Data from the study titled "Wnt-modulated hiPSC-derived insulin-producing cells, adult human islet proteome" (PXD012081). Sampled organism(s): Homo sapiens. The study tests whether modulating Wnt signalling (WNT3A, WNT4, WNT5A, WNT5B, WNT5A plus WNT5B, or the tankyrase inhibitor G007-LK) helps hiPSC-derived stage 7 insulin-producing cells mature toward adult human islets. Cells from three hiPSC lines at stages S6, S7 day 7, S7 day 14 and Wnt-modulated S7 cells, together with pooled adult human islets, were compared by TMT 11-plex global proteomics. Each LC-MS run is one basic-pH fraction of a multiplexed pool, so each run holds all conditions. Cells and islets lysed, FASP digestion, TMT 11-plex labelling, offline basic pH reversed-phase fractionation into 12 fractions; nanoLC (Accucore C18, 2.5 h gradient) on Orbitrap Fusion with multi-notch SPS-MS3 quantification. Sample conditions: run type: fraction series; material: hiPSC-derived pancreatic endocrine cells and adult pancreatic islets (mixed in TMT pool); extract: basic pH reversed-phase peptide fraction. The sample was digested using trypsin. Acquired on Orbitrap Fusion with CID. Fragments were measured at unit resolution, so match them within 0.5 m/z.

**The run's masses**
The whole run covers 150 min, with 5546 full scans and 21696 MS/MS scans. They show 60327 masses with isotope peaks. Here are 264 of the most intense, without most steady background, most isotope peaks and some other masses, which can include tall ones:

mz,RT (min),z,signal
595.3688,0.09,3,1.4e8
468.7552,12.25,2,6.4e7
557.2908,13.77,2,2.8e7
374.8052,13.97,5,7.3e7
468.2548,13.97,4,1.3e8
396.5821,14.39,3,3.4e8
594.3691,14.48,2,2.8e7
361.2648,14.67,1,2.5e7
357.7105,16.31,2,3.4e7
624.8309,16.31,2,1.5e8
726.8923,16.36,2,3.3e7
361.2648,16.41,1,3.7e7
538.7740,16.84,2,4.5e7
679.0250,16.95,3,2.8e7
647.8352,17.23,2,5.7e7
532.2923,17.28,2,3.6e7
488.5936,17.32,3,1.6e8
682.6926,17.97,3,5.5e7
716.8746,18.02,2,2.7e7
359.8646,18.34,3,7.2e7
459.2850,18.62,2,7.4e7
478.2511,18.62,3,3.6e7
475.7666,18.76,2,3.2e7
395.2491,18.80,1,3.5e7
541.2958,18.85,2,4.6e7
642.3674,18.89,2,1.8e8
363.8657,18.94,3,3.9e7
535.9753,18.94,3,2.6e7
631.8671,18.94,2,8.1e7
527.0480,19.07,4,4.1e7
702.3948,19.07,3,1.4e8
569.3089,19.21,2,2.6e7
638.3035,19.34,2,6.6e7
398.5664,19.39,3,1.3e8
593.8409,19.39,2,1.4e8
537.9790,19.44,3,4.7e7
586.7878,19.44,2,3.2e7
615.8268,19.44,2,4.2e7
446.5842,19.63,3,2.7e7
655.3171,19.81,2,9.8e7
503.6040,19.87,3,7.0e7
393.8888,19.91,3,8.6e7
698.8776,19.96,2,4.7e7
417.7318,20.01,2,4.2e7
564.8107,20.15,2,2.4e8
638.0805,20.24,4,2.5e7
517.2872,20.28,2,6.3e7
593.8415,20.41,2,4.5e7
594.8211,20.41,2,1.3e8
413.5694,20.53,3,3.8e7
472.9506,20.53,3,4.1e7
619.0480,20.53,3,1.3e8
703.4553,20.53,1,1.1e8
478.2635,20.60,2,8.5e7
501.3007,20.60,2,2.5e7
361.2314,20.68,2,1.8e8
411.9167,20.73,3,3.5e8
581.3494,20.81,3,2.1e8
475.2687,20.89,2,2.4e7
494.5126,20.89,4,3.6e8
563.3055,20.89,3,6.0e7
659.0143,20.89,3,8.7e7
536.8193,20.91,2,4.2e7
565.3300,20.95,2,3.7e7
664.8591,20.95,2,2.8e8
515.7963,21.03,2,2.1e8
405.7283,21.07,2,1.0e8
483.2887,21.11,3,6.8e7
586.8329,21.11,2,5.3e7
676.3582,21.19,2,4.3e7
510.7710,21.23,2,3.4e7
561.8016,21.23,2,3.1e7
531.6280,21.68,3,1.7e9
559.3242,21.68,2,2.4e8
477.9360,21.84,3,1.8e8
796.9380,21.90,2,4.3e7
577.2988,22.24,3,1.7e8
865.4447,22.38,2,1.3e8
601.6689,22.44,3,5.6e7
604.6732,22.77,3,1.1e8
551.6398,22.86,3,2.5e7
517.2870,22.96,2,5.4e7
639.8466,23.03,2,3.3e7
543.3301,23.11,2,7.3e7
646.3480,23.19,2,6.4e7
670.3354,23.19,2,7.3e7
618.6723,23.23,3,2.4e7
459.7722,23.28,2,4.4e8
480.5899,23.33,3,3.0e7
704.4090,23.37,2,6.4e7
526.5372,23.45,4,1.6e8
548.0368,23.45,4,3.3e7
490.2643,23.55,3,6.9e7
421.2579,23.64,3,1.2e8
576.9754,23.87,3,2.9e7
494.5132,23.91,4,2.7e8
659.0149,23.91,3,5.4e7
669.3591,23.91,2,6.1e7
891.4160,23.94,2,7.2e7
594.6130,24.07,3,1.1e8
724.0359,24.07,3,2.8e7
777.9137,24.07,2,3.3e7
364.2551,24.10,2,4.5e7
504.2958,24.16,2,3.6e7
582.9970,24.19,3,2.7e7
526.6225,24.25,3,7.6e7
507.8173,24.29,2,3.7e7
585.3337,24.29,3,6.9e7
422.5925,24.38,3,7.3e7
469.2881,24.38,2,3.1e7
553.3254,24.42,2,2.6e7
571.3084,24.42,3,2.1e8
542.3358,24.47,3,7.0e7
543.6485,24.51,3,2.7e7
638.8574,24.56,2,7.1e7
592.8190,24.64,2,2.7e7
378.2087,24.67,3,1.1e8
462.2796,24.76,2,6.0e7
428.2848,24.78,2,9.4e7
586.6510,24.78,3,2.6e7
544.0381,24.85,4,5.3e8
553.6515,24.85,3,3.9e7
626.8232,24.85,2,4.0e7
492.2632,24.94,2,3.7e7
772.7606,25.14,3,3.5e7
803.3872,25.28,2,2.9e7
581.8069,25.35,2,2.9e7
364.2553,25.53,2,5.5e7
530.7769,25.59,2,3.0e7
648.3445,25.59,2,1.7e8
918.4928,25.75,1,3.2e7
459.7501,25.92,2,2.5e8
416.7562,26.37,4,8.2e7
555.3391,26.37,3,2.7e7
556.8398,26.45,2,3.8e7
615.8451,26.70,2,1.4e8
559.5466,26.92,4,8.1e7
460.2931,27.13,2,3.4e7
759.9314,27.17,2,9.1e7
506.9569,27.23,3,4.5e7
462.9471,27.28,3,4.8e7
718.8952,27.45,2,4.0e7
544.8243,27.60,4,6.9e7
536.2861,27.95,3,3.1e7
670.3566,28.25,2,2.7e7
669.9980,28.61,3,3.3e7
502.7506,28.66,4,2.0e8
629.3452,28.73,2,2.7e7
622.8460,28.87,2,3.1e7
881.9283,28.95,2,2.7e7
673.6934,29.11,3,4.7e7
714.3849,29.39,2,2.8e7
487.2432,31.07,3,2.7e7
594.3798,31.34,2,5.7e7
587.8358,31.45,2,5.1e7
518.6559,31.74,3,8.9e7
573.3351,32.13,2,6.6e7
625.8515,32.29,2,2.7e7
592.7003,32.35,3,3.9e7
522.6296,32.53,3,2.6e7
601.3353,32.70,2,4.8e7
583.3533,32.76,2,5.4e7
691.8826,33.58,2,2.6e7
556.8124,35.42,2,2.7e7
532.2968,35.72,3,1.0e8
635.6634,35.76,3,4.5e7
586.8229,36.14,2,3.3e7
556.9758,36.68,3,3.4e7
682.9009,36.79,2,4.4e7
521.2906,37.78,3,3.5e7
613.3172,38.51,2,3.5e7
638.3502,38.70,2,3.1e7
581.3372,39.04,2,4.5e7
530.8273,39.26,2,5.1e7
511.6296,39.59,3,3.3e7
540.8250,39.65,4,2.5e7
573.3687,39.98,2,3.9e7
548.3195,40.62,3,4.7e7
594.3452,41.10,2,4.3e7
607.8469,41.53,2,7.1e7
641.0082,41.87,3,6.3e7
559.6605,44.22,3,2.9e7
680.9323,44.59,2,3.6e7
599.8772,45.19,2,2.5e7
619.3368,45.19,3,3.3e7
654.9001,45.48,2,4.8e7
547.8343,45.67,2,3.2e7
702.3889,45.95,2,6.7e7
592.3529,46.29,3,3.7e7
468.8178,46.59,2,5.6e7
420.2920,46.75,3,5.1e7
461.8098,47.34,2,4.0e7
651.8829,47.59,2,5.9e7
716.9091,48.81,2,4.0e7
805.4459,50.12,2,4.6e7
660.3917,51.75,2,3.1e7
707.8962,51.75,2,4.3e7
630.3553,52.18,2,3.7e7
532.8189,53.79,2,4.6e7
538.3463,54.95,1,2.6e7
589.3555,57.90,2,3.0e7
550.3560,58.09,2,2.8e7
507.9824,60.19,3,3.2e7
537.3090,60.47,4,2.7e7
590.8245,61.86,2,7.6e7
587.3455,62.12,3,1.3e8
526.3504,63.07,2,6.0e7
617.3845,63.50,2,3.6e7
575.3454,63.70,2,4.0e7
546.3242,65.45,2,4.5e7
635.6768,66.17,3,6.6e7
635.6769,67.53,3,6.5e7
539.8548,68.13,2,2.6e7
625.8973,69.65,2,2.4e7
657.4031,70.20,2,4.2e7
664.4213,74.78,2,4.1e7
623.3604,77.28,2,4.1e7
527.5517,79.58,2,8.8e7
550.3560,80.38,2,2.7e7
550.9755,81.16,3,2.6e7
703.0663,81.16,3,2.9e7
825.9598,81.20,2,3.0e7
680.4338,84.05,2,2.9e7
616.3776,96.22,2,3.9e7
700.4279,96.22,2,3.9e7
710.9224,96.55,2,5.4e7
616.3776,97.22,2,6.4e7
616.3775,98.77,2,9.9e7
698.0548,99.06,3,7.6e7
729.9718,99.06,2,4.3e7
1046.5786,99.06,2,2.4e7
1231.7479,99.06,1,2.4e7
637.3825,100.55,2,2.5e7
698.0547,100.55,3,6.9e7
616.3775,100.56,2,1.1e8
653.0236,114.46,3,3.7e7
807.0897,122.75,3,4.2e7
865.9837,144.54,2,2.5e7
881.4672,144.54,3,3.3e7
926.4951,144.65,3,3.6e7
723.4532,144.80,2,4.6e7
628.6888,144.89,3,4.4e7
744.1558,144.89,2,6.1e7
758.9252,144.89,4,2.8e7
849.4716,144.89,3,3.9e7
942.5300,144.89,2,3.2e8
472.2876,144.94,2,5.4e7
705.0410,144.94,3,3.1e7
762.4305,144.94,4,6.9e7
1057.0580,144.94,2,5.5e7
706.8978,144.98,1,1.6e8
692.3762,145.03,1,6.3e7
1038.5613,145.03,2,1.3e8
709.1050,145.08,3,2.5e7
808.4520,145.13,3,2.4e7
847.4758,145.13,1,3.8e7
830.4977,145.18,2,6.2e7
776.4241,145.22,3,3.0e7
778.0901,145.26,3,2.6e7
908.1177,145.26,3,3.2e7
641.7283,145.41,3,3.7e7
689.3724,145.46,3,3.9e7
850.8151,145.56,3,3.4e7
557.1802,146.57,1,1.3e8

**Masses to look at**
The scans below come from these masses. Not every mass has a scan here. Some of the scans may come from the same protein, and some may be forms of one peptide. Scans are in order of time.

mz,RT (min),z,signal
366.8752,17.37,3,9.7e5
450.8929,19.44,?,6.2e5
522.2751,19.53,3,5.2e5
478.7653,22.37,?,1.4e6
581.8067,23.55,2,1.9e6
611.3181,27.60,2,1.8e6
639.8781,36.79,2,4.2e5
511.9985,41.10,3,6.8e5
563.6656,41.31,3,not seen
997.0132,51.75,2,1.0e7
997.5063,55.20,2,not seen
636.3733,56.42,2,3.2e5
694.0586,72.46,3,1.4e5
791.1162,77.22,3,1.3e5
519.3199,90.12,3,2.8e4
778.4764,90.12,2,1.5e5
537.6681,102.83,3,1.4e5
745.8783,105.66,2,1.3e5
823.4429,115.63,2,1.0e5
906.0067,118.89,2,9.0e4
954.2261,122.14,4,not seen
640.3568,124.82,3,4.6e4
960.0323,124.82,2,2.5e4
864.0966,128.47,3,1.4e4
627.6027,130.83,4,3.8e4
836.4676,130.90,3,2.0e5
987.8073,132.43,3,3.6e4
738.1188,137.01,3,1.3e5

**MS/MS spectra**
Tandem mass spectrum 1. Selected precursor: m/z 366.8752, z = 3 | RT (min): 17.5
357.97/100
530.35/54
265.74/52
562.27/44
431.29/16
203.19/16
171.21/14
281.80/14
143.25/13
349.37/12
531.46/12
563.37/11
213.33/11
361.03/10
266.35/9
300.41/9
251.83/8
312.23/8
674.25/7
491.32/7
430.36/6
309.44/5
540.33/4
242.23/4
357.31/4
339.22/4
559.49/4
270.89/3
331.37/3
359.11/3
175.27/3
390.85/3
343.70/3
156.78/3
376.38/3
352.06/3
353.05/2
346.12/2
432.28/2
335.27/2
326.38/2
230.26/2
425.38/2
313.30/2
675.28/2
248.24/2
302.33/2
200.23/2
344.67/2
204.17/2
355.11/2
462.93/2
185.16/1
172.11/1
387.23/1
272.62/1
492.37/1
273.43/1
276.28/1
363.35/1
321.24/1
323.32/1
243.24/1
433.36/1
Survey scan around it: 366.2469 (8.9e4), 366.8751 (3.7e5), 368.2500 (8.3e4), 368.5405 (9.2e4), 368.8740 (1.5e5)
Possible peptides:
1) [+229.1629]-SIEDLHR (confidence 80%)
2) [+229.1629]-SLEDIHR (confidence 10%)
Mass alone cannot separate the I and L versions.
Protein: Formin-like protein 2 (FMNL2, Q96PY5) (or a close relative)
Annotated peaks, assuming the first:
175.27	y1
213.33	y3++
270.89	y4++
312.23	y2
335.27	y5++
361.03	parent-H2O+++
425.38	y3
430.36	b2
540.33	y4
559.49	b3
674.25	b4
675.28	b4 13C

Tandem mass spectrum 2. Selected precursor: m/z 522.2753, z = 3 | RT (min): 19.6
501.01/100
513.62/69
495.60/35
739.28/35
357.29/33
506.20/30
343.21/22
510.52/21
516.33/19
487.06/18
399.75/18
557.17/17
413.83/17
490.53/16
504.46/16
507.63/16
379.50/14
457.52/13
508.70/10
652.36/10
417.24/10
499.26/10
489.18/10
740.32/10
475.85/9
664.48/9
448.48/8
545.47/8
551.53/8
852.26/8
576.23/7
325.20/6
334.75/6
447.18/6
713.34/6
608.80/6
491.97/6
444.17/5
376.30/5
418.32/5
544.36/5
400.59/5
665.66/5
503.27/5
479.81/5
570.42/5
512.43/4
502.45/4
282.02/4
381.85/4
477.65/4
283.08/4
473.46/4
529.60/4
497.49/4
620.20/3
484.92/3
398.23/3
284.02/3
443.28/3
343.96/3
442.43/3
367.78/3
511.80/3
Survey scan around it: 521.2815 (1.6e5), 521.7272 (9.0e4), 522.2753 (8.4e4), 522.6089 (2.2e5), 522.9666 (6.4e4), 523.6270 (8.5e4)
Possible peptides:
1) [+229.1629]-AM[+15.9949]QHISYLNSR (confidence 99%)
Protein: Calsyntenin-1 (CLSTN1, O94985)
Annotated peaks:
357.29	b4++
413.83	b5++
457.52	b6++
489.18	y4
495.60	y8++
516.33	parent-H2O+++
576.23	b3
652.36	y5 or b9++
713.34	b4
739.28	y6
740.32	y6 13C
852.26	y7

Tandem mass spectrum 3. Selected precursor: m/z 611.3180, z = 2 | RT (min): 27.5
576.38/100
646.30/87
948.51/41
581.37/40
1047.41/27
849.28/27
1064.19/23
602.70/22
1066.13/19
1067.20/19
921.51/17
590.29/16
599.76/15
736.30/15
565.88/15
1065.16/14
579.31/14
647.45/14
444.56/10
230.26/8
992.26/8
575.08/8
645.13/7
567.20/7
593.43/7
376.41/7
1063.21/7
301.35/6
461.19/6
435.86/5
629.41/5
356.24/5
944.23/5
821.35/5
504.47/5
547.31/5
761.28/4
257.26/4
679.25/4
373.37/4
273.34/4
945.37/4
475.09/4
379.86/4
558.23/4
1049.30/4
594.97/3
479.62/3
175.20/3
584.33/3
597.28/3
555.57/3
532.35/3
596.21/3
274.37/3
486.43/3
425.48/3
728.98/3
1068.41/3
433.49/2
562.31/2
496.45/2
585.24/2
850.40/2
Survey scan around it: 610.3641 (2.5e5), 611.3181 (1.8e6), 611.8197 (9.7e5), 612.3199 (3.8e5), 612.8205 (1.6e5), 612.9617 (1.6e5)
Possible peptides:
1) [+229.1629]-AC[+57.0215]DC[+57.0215]LVVR (confidence 99%)
Protein: BTB/POZ domain-containing protein KCTD15 (KCTD15, Q96SI1)
Annotated peaks:
175.20	y1
257.26	y2-NH3
273.34	a1
301.35	b1
356.24	y3-NH3
373.37	y3
486.43	y4
558.23	b3-H2O
576.38	b3
629.41	y5-NH3
646.30	y5
647.45	y5 13C
736.30	b4
761.28	y6
821.35	a5
849.28	b5
850.40	b5 13C
921.51	y7
948.51	b6
1047.41	b7

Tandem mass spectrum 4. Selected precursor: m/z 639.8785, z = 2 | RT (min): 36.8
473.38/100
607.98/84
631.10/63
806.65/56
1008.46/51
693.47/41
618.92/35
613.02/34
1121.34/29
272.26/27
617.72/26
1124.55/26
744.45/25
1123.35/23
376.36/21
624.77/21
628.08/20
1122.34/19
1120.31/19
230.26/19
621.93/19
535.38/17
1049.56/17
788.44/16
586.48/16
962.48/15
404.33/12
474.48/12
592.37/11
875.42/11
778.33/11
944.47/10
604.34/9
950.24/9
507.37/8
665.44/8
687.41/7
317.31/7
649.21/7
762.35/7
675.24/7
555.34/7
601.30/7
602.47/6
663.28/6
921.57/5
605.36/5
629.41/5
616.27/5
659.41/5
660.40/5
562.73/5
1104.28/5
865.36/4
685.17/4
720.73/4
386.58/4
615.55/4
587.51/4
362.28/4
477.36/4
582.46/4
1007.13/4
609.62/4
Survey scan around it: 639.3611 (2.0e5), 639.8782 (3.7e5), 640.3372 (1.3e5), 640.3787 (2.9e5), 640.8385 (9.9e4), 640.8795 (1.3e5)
Possible peptides:
1) [+229.1629]-SSMGTLPK[+229.1629] (confidence 99%)
Protein: Hydroxymethylglutaryl-CoA lyase, mitochondrial (HMGCL, P35914)
Annotated peaks:
317.31	b1
376.36	y1 or a2
404.33	b2
473.38	y2
474.48	y2 13C
507.37	a3
535.38	b3
586.48	y3
587.51	y3 13C
592.37	b4
631.10	parent-H2O++
665.44	a5
687.41	y4
693.47	b5
744.45	y5
788.44	b6-H2O
806.65	b6

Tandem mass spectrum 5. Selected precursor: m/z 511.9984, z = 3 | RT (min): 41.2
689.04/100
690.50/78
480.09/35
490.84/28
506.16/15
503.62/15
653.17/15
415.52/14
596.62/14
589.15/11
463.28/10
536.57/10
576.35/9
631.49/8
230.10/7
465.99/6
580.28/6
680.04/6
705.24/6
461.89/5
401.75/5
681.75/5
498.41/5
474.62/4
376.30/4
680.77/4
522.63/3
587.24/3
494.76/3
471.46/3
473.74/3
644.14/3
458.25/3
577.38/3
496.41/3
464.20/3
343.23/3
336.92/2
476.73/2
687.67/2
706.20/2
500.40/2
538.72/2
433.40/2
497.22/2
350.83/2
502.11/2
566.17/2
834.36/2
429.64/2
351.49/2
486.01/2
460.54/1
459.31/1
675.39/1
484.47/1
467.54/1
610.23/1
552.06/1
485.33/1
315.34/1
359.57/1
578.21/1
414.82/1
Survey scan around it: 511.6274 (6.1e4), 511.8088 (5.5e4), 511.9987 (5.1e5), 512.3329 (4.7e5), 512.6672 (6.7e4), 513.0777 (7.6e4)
Possible peptides:
1) [+229.1629]-LK[+229.1629]EEISK[+229.1629] (confidence 80%)
Annotated peaks:
343.23	b1
376.30	y1
415.52	b3++
463.28	y2
464.20	y2 13C
480.09	b4++
506.16	parent-H2O+++
536.57	b5++
576.35	y3
577.38	y3 13C
596.62	y6++

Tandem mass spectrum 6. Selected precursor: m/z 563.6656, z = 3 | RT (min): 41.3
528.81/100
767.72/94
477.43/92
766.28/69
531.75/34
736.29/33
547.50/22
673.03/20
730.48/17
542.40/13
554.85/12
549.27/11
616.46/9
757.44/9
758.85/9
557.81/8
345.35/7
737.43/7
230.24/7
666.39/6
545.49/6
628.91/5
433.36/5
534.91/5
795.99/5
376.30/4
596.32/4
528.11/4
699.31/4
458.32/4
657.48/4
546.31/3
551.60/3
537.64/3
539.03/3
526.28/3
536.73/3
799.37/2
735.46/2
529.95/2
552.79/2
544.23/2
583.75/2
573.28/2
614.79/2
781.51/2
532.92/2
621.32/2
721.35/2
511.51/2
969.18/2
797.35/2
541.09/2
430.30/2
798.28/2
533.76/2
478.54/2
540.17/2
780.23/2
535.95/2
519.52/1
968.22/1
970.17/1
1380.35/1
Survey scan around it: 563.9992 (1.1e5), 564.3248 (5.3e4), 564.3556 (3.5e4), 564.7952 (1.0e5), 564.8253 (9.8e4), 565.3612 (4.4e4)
Possible peptides:
1) [+229.1629]-DIYDK[+229.1629]YGK[+229.1629] (confidence 99%)
Protein: DnaJ homolog subfamily B member 6 (DNAJB6, O75190)
Annotated peaks:
345.35	b1
376.30	y1
433.36	y2
458.32	b2
477.43	y4++
534.91	y5++
547.50	b5++
557.81	parent-H2O+++
596.32	y3
616.46	y6++
628.91	b6++
657.48	b7++
673.03	y7++
736.29	b4
737.43	b4 13C

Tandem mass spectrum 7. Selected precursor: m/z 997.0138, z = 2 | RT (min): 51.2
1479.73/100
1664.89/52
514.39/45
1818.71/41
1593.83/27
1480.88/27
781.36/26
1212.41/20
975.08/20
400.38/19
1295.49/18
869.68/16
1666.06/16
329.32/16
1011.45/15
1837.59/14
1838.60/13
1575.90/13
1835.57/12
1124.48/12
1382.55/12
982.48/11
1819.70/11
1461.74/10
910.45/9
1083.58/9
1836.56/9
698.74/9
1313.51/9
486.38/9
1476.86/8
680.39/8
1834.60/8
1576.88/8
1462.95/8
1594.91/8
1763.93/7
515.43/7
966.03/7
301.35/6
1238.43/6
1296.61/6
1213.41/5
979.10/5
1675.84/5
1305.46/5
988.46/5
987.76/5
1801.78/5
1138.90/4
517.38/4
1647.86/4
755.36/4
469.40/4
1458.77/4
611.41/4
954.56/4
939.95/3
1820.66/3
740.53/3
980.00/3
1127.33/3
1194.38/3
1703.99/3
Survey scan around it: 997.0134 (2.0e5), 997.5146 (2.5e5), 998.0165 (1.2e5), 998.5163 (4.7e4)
Possible peptides:
1) [+229.1629]-VANPSGNLTETYVQDR (confidence 99%)
Protein: Filamin-A (FLNA, P21333)
Annotated peaks:
301.35	a1
329.32	b1
400.38	b2
486.38	a3
514.39	b3
515.43	b3 13C
517.38	y4
611.41	b4
680.39	y5 or b5-H2O
740.53	y13++
755.36	b6
781.36	y6
869.68	b7
910.45	y7
954.56	a8
982.48	b8
1011.45	y8
1083.58	b9
1124.48	y9
1238.43	y10
1295.49	y11
1313.51	b11
1382.55	y12
1458.77	b12-H2O
1461.74	y13-H2O
1476.86	b12
1479.73	y13
1480.88	y13 13C
1575.90	b13
1593.83	y14
1594.91	y14 13C
1647.86	y15-NH3
1664.89	y15
1666.06	y15 13C
1675.84	a14
1703.99	b14
1801.78	b15-NH3
1818.71	b15
1819.70	b15 13C

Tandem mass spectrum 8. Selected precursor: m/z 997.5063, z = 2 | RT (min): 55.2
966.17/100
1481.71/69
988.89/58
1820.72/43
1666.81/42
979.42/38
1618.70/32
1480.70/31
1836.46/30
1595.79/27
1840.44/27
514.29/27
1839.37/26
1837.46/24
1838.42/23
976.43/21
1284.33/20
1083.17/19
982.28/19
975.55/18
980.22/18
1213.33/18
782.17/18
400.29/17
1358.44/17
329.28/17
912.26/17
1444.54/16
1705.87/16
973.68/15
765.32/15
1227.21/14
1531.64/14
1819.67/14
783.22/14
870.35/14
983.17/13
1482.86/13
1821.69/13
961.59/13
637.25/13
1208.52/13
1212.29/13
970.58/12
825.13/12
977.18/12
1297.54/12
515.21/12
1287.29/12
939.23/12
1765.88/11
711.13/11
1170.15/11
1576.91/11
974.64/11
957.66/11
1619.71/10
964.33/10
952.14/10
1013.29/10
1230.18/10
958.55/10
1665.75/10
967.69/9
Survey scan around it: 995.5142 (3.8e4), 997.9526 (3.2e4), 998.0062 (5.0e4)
Possible peptides:
1) [+229.1629]-VANPSGN[+0.9840]LTETYVQDR (confidence 35%)
2) [+229.1629]-VANPSGNLTETYVQ[+0.9840]DR (confidence 10%)
The peaks do not settle the modification site.
Protein: Filamin-A (FLNA, P21333), if the peptide is right
Annotated peaks, assuming the first:
329.28	b1
400.29	b2
514.29	b3
515.21	b3 13C
870.35	b7
988.89	parent-H2O++
1297.54	b11-NH3
1480.70	y13
1576.91	b13
1665.75	y15

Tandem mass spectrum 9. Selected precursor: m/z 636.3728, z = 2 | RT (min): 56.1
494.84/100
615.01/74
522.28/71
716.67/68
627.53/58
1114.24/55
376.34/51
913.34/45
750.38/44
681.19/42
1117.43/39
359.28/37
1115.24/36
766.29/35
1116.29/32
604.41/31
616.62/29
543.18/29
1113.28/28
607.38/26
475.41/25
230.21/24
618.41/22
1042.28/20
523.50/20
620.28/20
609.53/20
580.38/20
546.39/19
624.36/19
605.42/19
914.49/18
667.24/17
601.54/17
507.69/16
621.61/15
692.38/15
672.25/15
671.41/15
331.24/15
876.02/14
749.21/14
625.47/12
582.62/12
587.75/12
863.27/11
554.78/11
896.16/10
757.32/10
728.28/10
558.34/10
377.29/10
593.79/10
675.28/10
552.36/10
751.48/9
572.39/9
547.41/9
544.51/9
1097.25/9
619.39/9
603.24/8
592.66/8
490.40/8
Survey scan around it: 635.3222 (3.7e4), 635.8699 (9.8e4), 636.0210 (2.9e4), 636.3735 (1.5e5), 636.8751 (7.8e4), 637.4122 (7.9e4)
Possible peptides:
1) [+229.1629]-EYIGGFK[+229.1629] (confidence 95%)
Protein: Endonuclease/exonuclease/phosphatase family domain-containing protein 1 (EEPD1, Q7L9B9)
Annotated peaks:
331.24	a1
359.28	b1
376.34	y1
377.29	y1 13C
522.28	b2
580.38	y3
607.38	a3
627.53	parent-H2O++
692.38	b4
750.38	y5
751.48	y5 13C
913.34	y6
914.49	y6 13C

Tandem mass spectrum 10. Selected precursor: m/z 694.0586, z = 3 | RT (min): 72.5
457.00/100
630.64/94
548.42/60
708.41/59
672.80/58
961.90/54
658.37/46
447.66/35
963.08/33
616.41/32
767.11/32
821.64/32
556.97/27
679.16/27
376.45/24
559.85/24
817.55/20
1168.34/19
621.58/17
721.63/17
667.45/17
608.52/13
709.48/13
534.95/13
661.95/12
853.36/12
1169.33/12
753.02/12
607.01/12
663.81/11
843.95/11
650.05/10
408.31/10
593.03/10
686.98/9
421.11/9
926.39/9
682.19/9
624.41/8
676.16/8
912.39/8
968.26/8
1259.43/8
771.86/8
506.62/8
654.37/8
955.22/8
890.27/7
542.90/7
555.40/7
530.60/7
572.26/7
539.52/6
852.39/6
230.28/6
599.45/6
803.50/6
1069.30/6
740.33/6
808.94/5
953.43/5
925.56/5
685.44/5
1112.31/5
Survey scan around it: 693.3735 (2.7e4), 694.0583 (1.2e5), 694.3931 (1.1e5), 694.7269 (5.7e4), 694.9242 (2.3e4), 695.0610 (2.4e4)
Possible peptides:
1) [+229.1629]-SVRPGADVTFIC[+57.0215]TAK[+229.1629] (confidence 99%)
Protein: Basement membrane-specific heparan sulfate proteoglycan core protein (HSPG2, P98160)
Annotated peaks:
376.45	y1
447.66	y2 or b7-H2O++
457.00	b7++
506.62	b8++
548.42	y3
555.40	b3-NH3
556.97	b9++
621.58	b10-H2O++
630.64	b10++
686.98	b11++
708.41	y4
709.48	y4 13C
767.11	b12++
803.50	y5-H2O
817.55	b13++
821.64	y5
843.95	b14-H2O++
853.36	b14++

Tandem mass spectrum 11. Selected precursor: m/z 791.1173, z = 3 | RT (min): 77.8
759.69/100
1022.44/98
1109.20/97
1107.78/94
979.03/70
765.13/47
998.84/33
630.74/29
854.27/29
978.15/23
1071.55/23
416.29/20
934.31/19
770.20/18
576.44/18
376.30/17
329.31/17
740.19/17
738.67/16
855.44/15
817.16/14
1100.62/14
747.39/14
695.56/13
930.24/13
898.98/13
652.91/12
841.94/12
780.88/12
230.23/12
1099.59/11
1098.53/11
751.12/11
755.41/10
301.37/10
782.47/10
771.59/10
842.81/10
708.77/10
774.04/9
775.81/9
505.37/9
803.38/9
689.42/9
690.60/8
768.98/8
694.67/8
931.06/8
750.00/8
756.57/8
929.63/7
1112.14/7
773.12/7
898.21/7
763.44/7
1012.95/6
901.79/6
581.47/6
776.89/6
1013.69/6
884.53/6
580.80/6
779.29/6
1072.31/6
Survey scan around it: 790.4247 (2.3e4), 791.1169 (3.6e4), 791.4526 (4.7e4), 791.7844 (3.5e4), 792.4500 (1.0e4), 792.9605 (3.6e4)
Possible peptides:
1) [+229.1629]-VSPPEDEEVK[+229.1629]NLAEK[+229.1629] (confidence 99%)
Protein: SURP and G-patch domain-containing protein 1 (SUGP1, Q8IWZ8)
Annotated peaks:
301.37	a1
329.31	b1
376.30	y1
416.29	b2
505.37	y2
576.44	y3
580.80	y6++
630.74	y7++
652.91	y13+++
689.42	y4
759.69	y9++
803.38	y5
817.16	y10++
841.94	b11++
854.27	b6
855.44	b6 13C
898.98	b12++
930.24	y12++
934.31	b13++
979.03	y13++
998.84	b14++
1022.44	y14++

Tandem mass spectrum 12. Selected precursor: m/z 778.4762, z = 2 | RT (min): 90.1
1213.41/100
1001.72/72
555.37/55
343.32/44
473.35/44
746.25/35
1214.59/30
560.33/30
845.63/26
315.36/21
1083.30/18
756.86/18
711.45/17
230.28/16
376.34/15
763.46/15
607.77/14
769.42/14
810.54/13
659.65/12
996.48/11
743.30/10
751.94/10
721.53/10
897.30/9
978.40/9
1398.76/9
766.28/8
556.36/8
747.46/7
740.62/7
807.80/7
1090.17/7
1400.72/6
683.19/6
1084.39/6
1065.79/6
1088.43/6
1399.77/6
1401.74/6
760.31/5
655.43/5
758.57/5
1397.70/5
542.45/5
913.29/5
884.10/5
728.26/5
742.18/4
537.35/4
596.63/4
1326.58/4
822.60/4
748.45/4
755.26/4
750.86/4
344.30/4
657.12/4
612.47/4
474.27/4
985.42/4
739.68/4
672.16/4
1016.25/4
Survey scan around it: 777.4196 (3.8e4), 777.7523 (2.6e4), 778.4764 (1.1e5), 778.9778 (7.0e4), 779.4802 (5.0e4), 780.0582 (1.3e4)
Possible peptides:
1) [+229.1629]-IPDGVVSVSPK[+229.1629] (confidence 99%)
Protein: Calsyntenin-1 (CLSTN1, O94985)
Annotated peaks:
315.36	a1
343.32	b1
376.34	y1
473.35	y2
474.27	y2 13C
537.35	b3-H2O
542.45	y3-H2O
555.37	b3
556.36	b3 13C
560.33	y3
607.77	y10++
612.47	b4
659.65	y4
711.45	b5
746.25	y5
769.42	parent-H2O++
810.54	b6
845.63	y6
897.30	b7
996.48	b8
1001.72	y8
1065.79	b9-H2O
1213.41	y10
1214.59	y10 13C

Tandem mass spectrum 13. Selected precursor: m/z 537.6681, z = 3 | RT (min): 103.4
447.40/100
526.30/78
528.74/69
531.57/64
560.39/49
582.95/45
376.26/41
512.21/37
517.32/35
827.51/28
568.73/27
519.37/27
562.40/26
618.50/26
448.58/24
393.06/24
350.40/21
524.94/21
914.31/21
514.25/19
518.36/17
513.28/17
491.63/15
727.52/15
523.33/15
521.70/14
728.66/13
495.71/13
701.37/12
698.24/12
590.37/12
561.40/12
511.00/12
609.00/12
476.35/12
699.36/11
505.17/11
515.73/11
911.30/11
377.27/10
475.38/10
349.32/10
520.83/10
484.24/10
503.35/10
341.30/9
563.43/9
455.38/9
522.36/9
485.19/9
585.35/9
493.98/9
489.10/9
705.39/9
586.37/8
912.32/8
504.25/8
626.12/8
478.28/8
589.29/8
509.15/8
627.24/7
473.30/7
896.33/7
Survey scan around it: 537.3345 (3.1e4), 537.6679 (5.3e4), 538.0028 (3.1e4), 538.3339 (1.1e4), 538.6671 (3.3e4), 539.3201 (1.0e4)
Possible peptides:
1) [+229.1629]-ILELESHLAK[+229.1629] (confidence 99%)
Protein: Hamartin (TSC1, Q92574)
Annotated peaks:
376.26	y1
377.27	y1 13C
447.40	y2
448.58	y2 13C
517.32	b7-H2O++
526.30	b7++
531.57	parent-H2O+++
560.39	y3
561.40	y3 13C
582.95	b8++
585.35	b3
618.50	b9++
827.51	b5

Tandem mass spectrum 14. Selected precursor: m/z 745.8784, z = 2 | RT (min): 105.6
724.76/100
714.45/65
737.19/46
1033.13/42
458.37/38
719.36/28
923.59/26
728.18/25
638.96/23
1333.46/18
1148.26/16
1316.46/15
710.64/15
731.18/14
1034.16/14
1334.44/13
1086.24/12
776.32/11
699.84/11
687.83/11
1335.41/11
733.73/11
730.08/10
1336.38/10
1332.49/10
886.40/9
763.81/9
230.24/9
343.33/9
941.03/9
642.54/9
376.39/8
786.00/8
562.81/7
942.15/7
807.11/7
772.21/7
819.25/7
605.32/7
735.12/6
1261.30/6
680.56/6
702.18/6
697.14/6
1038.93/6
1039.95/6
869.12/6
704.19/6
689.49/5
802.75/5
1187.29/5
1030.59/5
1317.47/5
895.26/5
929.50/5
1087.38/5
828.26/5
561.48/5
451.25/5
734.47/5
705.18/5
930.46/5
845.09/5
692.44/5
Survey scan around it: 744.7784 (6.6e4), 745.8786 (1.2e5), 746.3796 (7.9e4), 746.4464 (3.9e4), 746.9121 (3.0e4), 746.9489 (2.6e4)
Possible peptides:
1) [+229.1629]-LDFNGFYTER (confidence 99%)
Protein: Gamma-tubulin complex component 2 (TUBGCP2, Q9BSJ2)
Annotated peaks:
343.33	b1
458.37	b2
605.32	b3
697.14	y5-H2O
702.18	b4-NH3
719.36	b4
772.21	y6
776.32	b5
869.12	y7-NH3
886.40	y7
923.59	b6
1033.13	y8
1034.16	y8 13C
1086.24	b7
1087.38	b7 13C
1148.26	y9
1187.29	b8
1316.46	b9
1317.47	b9 13C

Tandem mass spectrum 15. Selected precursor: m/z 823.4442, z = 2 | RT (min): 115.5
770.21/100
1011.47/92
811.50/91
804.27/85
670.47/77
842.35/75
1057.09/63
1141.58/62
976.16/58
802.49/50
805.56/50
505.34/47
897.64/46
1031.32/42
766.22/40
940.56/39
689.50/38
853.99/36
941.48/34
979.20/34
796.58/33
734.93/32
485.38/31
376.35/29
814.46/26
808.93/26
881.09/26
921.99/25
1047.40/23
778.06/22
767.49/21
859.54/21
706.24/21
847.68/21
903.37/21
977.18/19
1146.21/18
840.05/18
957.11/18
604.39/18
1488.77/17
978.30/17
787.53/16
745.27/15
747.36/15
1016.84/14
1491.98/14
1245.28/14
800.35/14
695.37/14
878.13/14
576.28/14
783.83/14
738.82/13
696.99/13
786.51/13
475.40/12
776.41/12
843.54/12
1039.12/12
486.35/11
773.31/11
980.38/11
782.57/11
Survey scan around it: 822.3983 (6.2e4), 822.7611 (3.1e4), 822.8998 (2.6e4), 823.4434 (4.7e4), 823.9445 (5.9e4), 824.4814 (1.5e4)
Possible peptides:
1) [+229.1629]-C[+57.0215]DALDGDAVVLLR (confidence 99%)
Protein: Ribitol 5-phosphate transferase FKRP (FKRP, Q9H9S5)
Annotated peaks:
505.34	b2
576.28	b3
670.47	y6
689.50	b4
767.49	y7-H2O
776.41	a5
804.27	b5
814.46	parent-H2O++
842.35	y8
843.54	y8 13C
976.16	b7
977.18	b7 13C
1047.40	b8
1141.58	y11

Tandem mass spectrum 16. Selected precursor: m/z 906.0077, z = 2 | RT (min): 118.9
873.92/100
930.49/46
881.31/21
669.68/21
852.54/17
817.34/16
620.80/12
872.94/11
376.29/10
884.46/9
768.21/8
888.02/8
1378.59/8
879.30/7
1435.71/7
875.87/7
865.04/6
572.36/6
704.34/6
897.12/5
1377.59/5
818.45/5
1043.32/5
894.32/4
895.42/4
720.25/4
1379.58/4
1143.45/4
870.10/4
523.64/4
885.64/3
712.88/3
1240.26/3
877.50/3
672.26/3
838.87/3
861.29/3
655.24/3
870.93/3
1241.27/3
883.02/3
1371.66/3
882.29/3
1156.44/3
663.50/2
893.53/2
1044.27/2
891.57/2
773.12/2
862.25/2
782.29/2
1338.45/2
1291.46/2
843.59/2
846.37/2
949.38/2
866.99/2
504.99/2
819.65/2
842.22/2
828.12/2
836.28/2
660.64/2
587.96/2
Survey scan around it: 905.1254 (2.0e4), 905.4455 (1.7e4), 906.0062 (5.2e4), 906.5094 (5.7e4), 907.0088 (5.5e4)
Possible peptides:
1) [+229.1629]-DM[+15.9949]YLIPLGATDK[+229.1629] (confidence 99%)
Protein: PHD finger protein 3 (PHF3, Q92576)
Annotated peaks:
376.29	y1
655.24	b3
720.25	y5
768.21	b4
881.31	b5
882.29	b5 13C
930.49	y7
1435.71	b11

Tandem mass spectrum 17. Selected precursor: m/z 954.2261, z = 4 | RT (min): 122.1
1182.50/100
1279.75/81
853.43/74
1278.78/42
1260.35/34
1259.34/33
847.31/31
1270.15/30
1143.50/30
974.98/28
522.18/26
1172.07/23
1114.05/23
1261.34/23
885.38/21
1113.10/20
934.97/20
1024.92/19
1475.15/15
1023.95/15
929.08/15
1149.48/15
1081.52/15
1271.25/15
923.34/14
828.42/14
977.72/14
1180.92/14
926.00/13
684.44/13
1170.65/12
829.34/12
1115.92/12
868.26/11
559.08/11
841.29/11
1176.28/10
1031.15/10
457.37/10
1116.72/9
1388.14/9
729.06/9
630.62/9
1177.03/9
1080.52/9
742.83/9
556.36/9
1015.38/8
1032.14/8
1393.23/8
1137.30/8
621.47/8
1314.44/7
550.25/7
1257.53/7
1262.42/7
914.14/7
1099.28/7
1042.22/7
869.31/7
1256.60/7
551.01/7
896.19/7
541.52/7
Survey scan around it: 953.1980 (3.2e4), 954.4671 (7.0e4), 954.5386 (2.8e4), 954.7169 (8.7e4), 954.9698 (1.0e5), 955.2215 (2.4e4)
Possible peptides:
1) [+229.1629]-VQVQDNEGC[+57.0215]PVEALVK[+229.1629]DNGNGTYSC[+57.0215]SYVPR (confidence 90%)
Protein: Filamin-A (FLNA, P21333)
Annotated peaks:
457.37	b2
550.25	b8++
556.36	b3
621.47	y5
684.44	b4
868.26	y7
869.31	y7 13C
934.97	b15++
1023.95	y16++
1080.52	y17++
1081.52	b8-H2O
1113.10	b16++
1115.92	y18++
1170.65	b17++
1256.60	b19++
1259.34	b9

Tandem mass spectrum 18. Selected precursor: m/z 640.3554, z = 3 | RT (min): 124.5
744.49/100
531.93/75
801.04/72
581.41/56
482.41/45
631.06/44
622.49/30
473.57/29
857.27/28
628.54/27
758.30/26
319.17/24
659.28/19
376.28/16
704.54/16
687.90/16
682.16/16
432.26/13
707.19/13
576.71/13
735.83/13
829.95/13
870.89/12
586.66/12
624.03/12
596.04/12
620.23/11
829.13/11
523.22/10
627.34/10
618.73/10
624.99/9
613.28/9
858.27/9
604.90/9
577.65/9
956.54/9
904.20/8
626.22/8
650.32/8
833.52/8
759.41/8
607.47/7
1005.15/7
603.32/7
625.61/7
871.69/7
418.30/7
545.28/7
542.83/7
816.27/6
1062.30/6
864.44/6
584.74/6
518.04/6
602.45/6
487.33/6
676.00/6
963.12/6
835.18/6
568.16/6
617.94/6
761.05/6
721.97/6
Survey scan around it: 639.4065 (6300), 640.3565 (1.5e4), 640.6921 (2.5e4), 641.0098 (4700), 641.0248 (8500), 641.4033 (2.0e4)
Possible peptides:
1) [+229.1629]-EQYGQQVVVNLLGSR (confidence 99%)
Protein: Synaptojanin-2 (SYNJ2, O15056)
Annotated peaks:
319.17	y3
432.26	y4
482.41	b6++
487.33	b2
531.93	b7++
542.83	y10++
545.28	y5
581.41	b8++
631.06	b9++
650.32	b3
659.28	y6
687.90	b10++
707.19	b4
744.49	b11++
758.30	y7
759.41	y7 13C
801.04	b12++
835.18	b5
857.27	y8
858.27	y8 13C
956.54	y9
1062.30	b7

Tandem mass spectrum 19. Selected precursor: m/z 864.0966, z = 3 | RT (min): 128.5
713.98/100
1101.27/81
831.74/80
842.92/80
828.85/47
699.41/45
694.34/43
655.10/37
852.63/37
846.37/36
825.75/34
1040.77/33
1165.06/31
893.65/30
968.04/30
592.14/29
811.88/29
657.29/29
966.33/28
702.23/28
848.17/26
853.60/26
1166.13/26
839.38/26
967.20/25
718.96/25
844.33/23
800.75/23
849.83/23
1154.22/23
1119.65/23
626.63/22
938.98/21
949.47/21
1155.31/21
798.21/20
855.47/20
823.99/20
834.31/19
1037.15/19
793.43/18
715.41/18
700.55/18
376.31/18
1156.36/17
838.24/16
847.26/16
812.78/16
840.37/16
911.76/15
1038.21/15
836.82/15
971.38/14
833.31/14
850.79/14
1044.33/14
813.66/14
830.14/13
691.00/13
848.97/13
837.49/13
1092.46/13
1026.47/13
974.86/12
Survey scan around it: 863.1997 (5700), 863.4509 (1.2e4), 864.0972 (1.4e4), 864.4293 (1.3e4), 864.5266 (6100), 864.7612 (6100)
Possible peptides:
1) [+229.1629]-LQVEPAVDTSGVQC[+57.0215]YGPGIEGQG (confidence 65%)
Protein: Filamin-A (FLNA, P21333), if the peptide is right
Annotated peaks:
657.29	y7
699.41	b4
700.55	b4 13C
713.98	y8
938.98	b15++
966.33	b7
1037.15	y10
1038.21	y10 13C
1044.33	b18++
1101.27	b19++

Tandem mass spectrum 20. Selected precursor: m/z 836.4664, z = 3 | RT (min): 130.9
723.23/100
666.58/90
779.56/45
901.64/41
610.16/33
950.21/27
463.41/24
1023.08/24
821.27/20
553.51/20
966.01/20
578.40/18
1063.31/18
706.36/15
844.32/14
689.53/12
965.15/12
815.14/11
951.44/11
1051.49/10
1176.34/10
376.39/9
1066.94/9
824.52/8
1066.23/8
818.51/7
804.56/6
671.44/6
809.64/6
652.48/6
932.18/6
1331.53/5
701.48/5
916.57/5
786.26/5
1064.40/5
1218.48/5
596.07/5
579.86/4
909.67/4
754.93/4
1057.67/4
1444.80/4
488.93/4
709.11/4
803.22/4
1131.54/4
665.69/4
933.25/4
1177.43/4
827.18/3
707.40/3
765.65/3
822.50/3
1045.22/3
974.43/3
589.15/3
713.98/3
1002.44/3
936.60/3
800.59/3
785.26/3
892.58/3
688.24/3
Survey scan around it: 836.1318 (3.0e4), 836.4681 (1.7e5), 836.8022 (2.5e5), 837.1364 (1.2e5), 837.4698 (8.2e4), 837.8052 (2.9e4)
Possible peptides:
1) [+229.1629]-K[+229.1629]MEEEILLLEDQN[+0.9840]SK[+229.1629] (confidence 95%)
Protein: Myosin-10 (MYH10, P35580)
Annotated peaks:
376.39	y1
463.41	y2
488.93	b4++
553.51	b5++
578.40	y3
610.16	b6++
666.58	b7++
688.24	y4-H2O
706.36	y4
707.40	y4 13C
723.23	b8++
779.56	b9++
821.27	y5
844.32	b10++
901.64	b11++
950.21	y6
966.01	b12++
1023.08	b13++
1063.31	y7
1064.40	y7 13C
1066.94	b14++
1176.34	y8
1177.43	y8 13C
1218.48	b6
1331.53	b7
1444.80	b8

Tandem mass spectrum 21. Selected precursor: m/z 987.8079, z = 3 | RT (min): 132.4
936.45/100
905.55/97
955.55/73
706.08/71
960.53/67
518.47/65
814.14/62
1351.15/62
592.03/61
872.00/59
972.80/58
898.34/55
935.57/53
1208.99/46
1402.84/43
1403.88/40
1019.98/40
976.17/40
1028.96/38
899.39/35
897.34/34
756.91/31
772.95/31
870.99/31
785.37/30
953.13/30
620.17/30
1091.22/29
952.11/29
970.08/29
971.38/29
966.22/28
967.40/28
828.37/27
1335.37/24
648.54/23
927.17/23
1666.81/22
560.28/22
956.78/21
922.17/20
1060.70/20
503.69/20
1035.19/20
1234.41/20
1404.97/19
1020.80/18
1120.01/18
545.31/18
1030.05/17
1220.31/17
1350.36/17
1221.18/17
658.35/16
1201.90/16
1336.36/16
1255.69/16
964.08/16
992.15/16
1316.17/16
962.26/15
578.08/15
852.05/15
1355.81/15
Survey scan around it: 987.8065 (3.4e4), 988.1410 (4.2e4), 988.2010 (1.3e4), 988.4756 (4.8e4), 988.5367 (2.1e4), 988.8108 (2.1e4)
Possible peptides:
1) [+229.1629]-TQTPQLHFLDTDDEVSPTSWGDSR (confidence 99%)
Protein: Telomerase-binding protein EST1A (SMG6, Q86US8)
Annotated peaks:
518.47	b7++
560.28	b3
592.03	b8++
620.17	y5
648.54	b9++
706.08	b10++
785.37	b5
814.14	b12++
898.34	b6
899.39	b6 13C
905.55	y8
927.17	b14-H2O++
936.45	b14++
964.08	y17++
992.15	y9
1019.98	b16-H2O++
1028.96	b16++
1091.22	y10
1201.90	y21++
1220.31	y11
1255.69	b20-H2O++
1316.17	y23++
1335.37	y12
1336.36	y12 13C
1666.81	y15

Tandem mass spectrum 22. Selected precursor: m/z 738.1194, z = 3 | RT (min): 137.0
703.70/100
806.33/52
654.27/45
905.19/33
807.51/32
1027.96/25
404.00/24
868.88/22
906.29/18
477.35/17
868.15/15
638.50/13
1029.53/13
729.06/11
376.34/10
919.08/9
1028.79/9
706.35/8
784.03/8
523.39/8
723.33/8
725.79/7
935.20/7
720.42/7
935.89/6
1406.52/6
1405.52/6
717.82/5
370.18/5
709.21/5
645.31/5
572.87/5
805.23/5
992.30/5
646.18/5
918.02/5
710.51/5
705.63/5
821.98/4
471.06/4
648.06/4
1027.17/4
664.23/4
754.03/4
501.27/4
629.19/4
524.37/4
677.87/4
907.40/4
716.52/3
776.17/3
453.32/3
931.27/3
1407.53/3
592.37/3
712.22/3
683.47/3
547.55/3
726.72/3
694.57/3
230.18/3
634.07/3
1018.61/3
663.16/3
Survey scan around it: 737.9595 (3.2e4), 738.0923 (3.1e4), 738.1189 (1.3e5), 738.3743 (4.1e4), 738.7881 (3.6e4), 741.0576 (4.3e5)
Possible peptides:
1) [+229.1629]-LNILTRPSGILVNDTK[+229.1629] (confidence 90%)
Protein: Zinc finger CCHC domain-containing protein 8 (ZCCHC8, Q6NZY4)
Annotated peaks:
376.34	y1
477.35	y2
592.37	y3
648.06	b10++
683.47	b4
706.35	y4
754.03	b12++
821.98	y13++
868.88	b14++
919.08	b15++

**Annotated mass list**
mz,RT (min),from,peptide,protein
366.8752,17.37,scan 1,[+229.1629]-SIEDLHR (I or L uncertain),FMNL2 (or a close relative)
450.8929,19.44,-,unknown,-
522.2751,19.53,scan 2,[+229.1629]-AM[+15.9949]QHISYLNSR,CLSTN1
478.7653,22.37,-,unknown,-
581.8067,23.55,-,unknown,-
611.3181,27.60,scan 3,[+229.1629]-AC[+57.0215]DC[+57.0215]LVVR,KCTD15
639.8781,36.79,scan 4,[+229.1629]-SSMGTLPK[+229.1629],HMGCL
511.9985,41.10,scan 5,[+229.1629]-LK[+229.1629]EEISK[+229.1629] (uncertain),-
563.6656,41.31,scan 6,[+229.1629]-DIYDK[+229.1629]YGK[+229.1629],DNAJB6
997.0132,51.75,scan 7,[+229.1629]-VANPSGNLTETYVQDR,FLNA
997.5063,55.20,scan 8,[+229.1629]-VANPSGN[+0.9840]LTETYVQDR (only a guess),"FLNA, if the peptide is right"
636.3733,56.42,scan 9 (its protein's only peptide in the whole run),[+229.1629]-EYIGGFK[+229.1629],EEPD1 (rests on one peptide)
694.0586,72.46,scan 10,[+229.1629]-SVRPGADVTFIC[+57.0215]TAK[+229.1629],HSPG2
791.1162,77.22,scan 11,[+229.1629]-VSPPEDEEVK[+229.1629]NLAEK[+229.1629],SUGP1
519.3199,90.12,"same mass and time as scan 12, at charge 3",[+229.1629]-IPDGVVSVSPK[+229.1629],CLSTN1
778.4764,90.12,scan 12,[+229.1629]-IPDGVVSVSPK[+229.1629],CLSTN1
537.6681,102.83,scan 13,[+229.1629]-ILELESHLAK[+229.1629],TSC1
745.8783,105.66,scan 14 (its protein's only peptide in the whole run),[+229.1629]-LDFNGFYTER,TUBGCP2 (rests on one peptide)
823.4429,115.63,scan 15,[+229.1629]-C[+57.0215]DALDGDAVVLLR,FKRP
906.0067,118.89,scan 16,[+229.1629]-DM[+15.9949]YLIPLGATDK[+229.1629],PHF3
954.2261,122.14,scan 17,[+229.1629]-VQVQDNEGC[+57.0215]PVEALVK[+229.1629]DNGNGTYSC[+57.0215]SYVPR,FLNA
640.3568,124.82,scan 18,[+229.1629]-EQYGQQVVVNLLGSR,SYNJ2
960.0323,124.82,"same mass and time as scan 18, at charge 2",[+229.1629]-EQYGQQVVVNLLGSR,SYNJ2
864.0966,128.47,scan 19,[+229.1629]-LQVEPAVDTSGVQC[+57.0215]YGPGIEGQG (uncertain),"FLNA, if the peptide is right"
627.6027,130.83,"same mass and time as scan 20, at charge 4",[+229.1629]-K[+229.1629]MEEEILLLEDQN[+0.9840]SK[+229.1629],MYH10
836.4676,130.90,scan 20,[+229.1629]-K[+229.1629]MEEEILLLEDQN[+0.9840]SK[+229.1629],MYH10
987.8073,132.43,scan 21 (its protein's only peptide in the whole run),[+229.1629]-TQTPQLHFLDTDDEVSPTSWGDSR,SMG6 (rests on one peptide)
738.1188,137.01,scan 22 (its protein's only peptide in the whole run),[+229.1629]-LNILTRPSGILVNDTK[+229.1629],ZCCHC8 (rests on one peptide)

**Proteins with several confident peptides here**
- Scans 2 and 12: 2 peptides of Calsyntenin-1 (CLSTN1, O94985). These scans cover residues 373-383 and 601-611 of its 981 residues.
- Scans 7 and 17: 2 peptides of Filamin-A (FLNA, P21333). These scans cover residues 709-738 and 1297-1312 of its 2647 residues. Scans 8 and 19 may belong here too.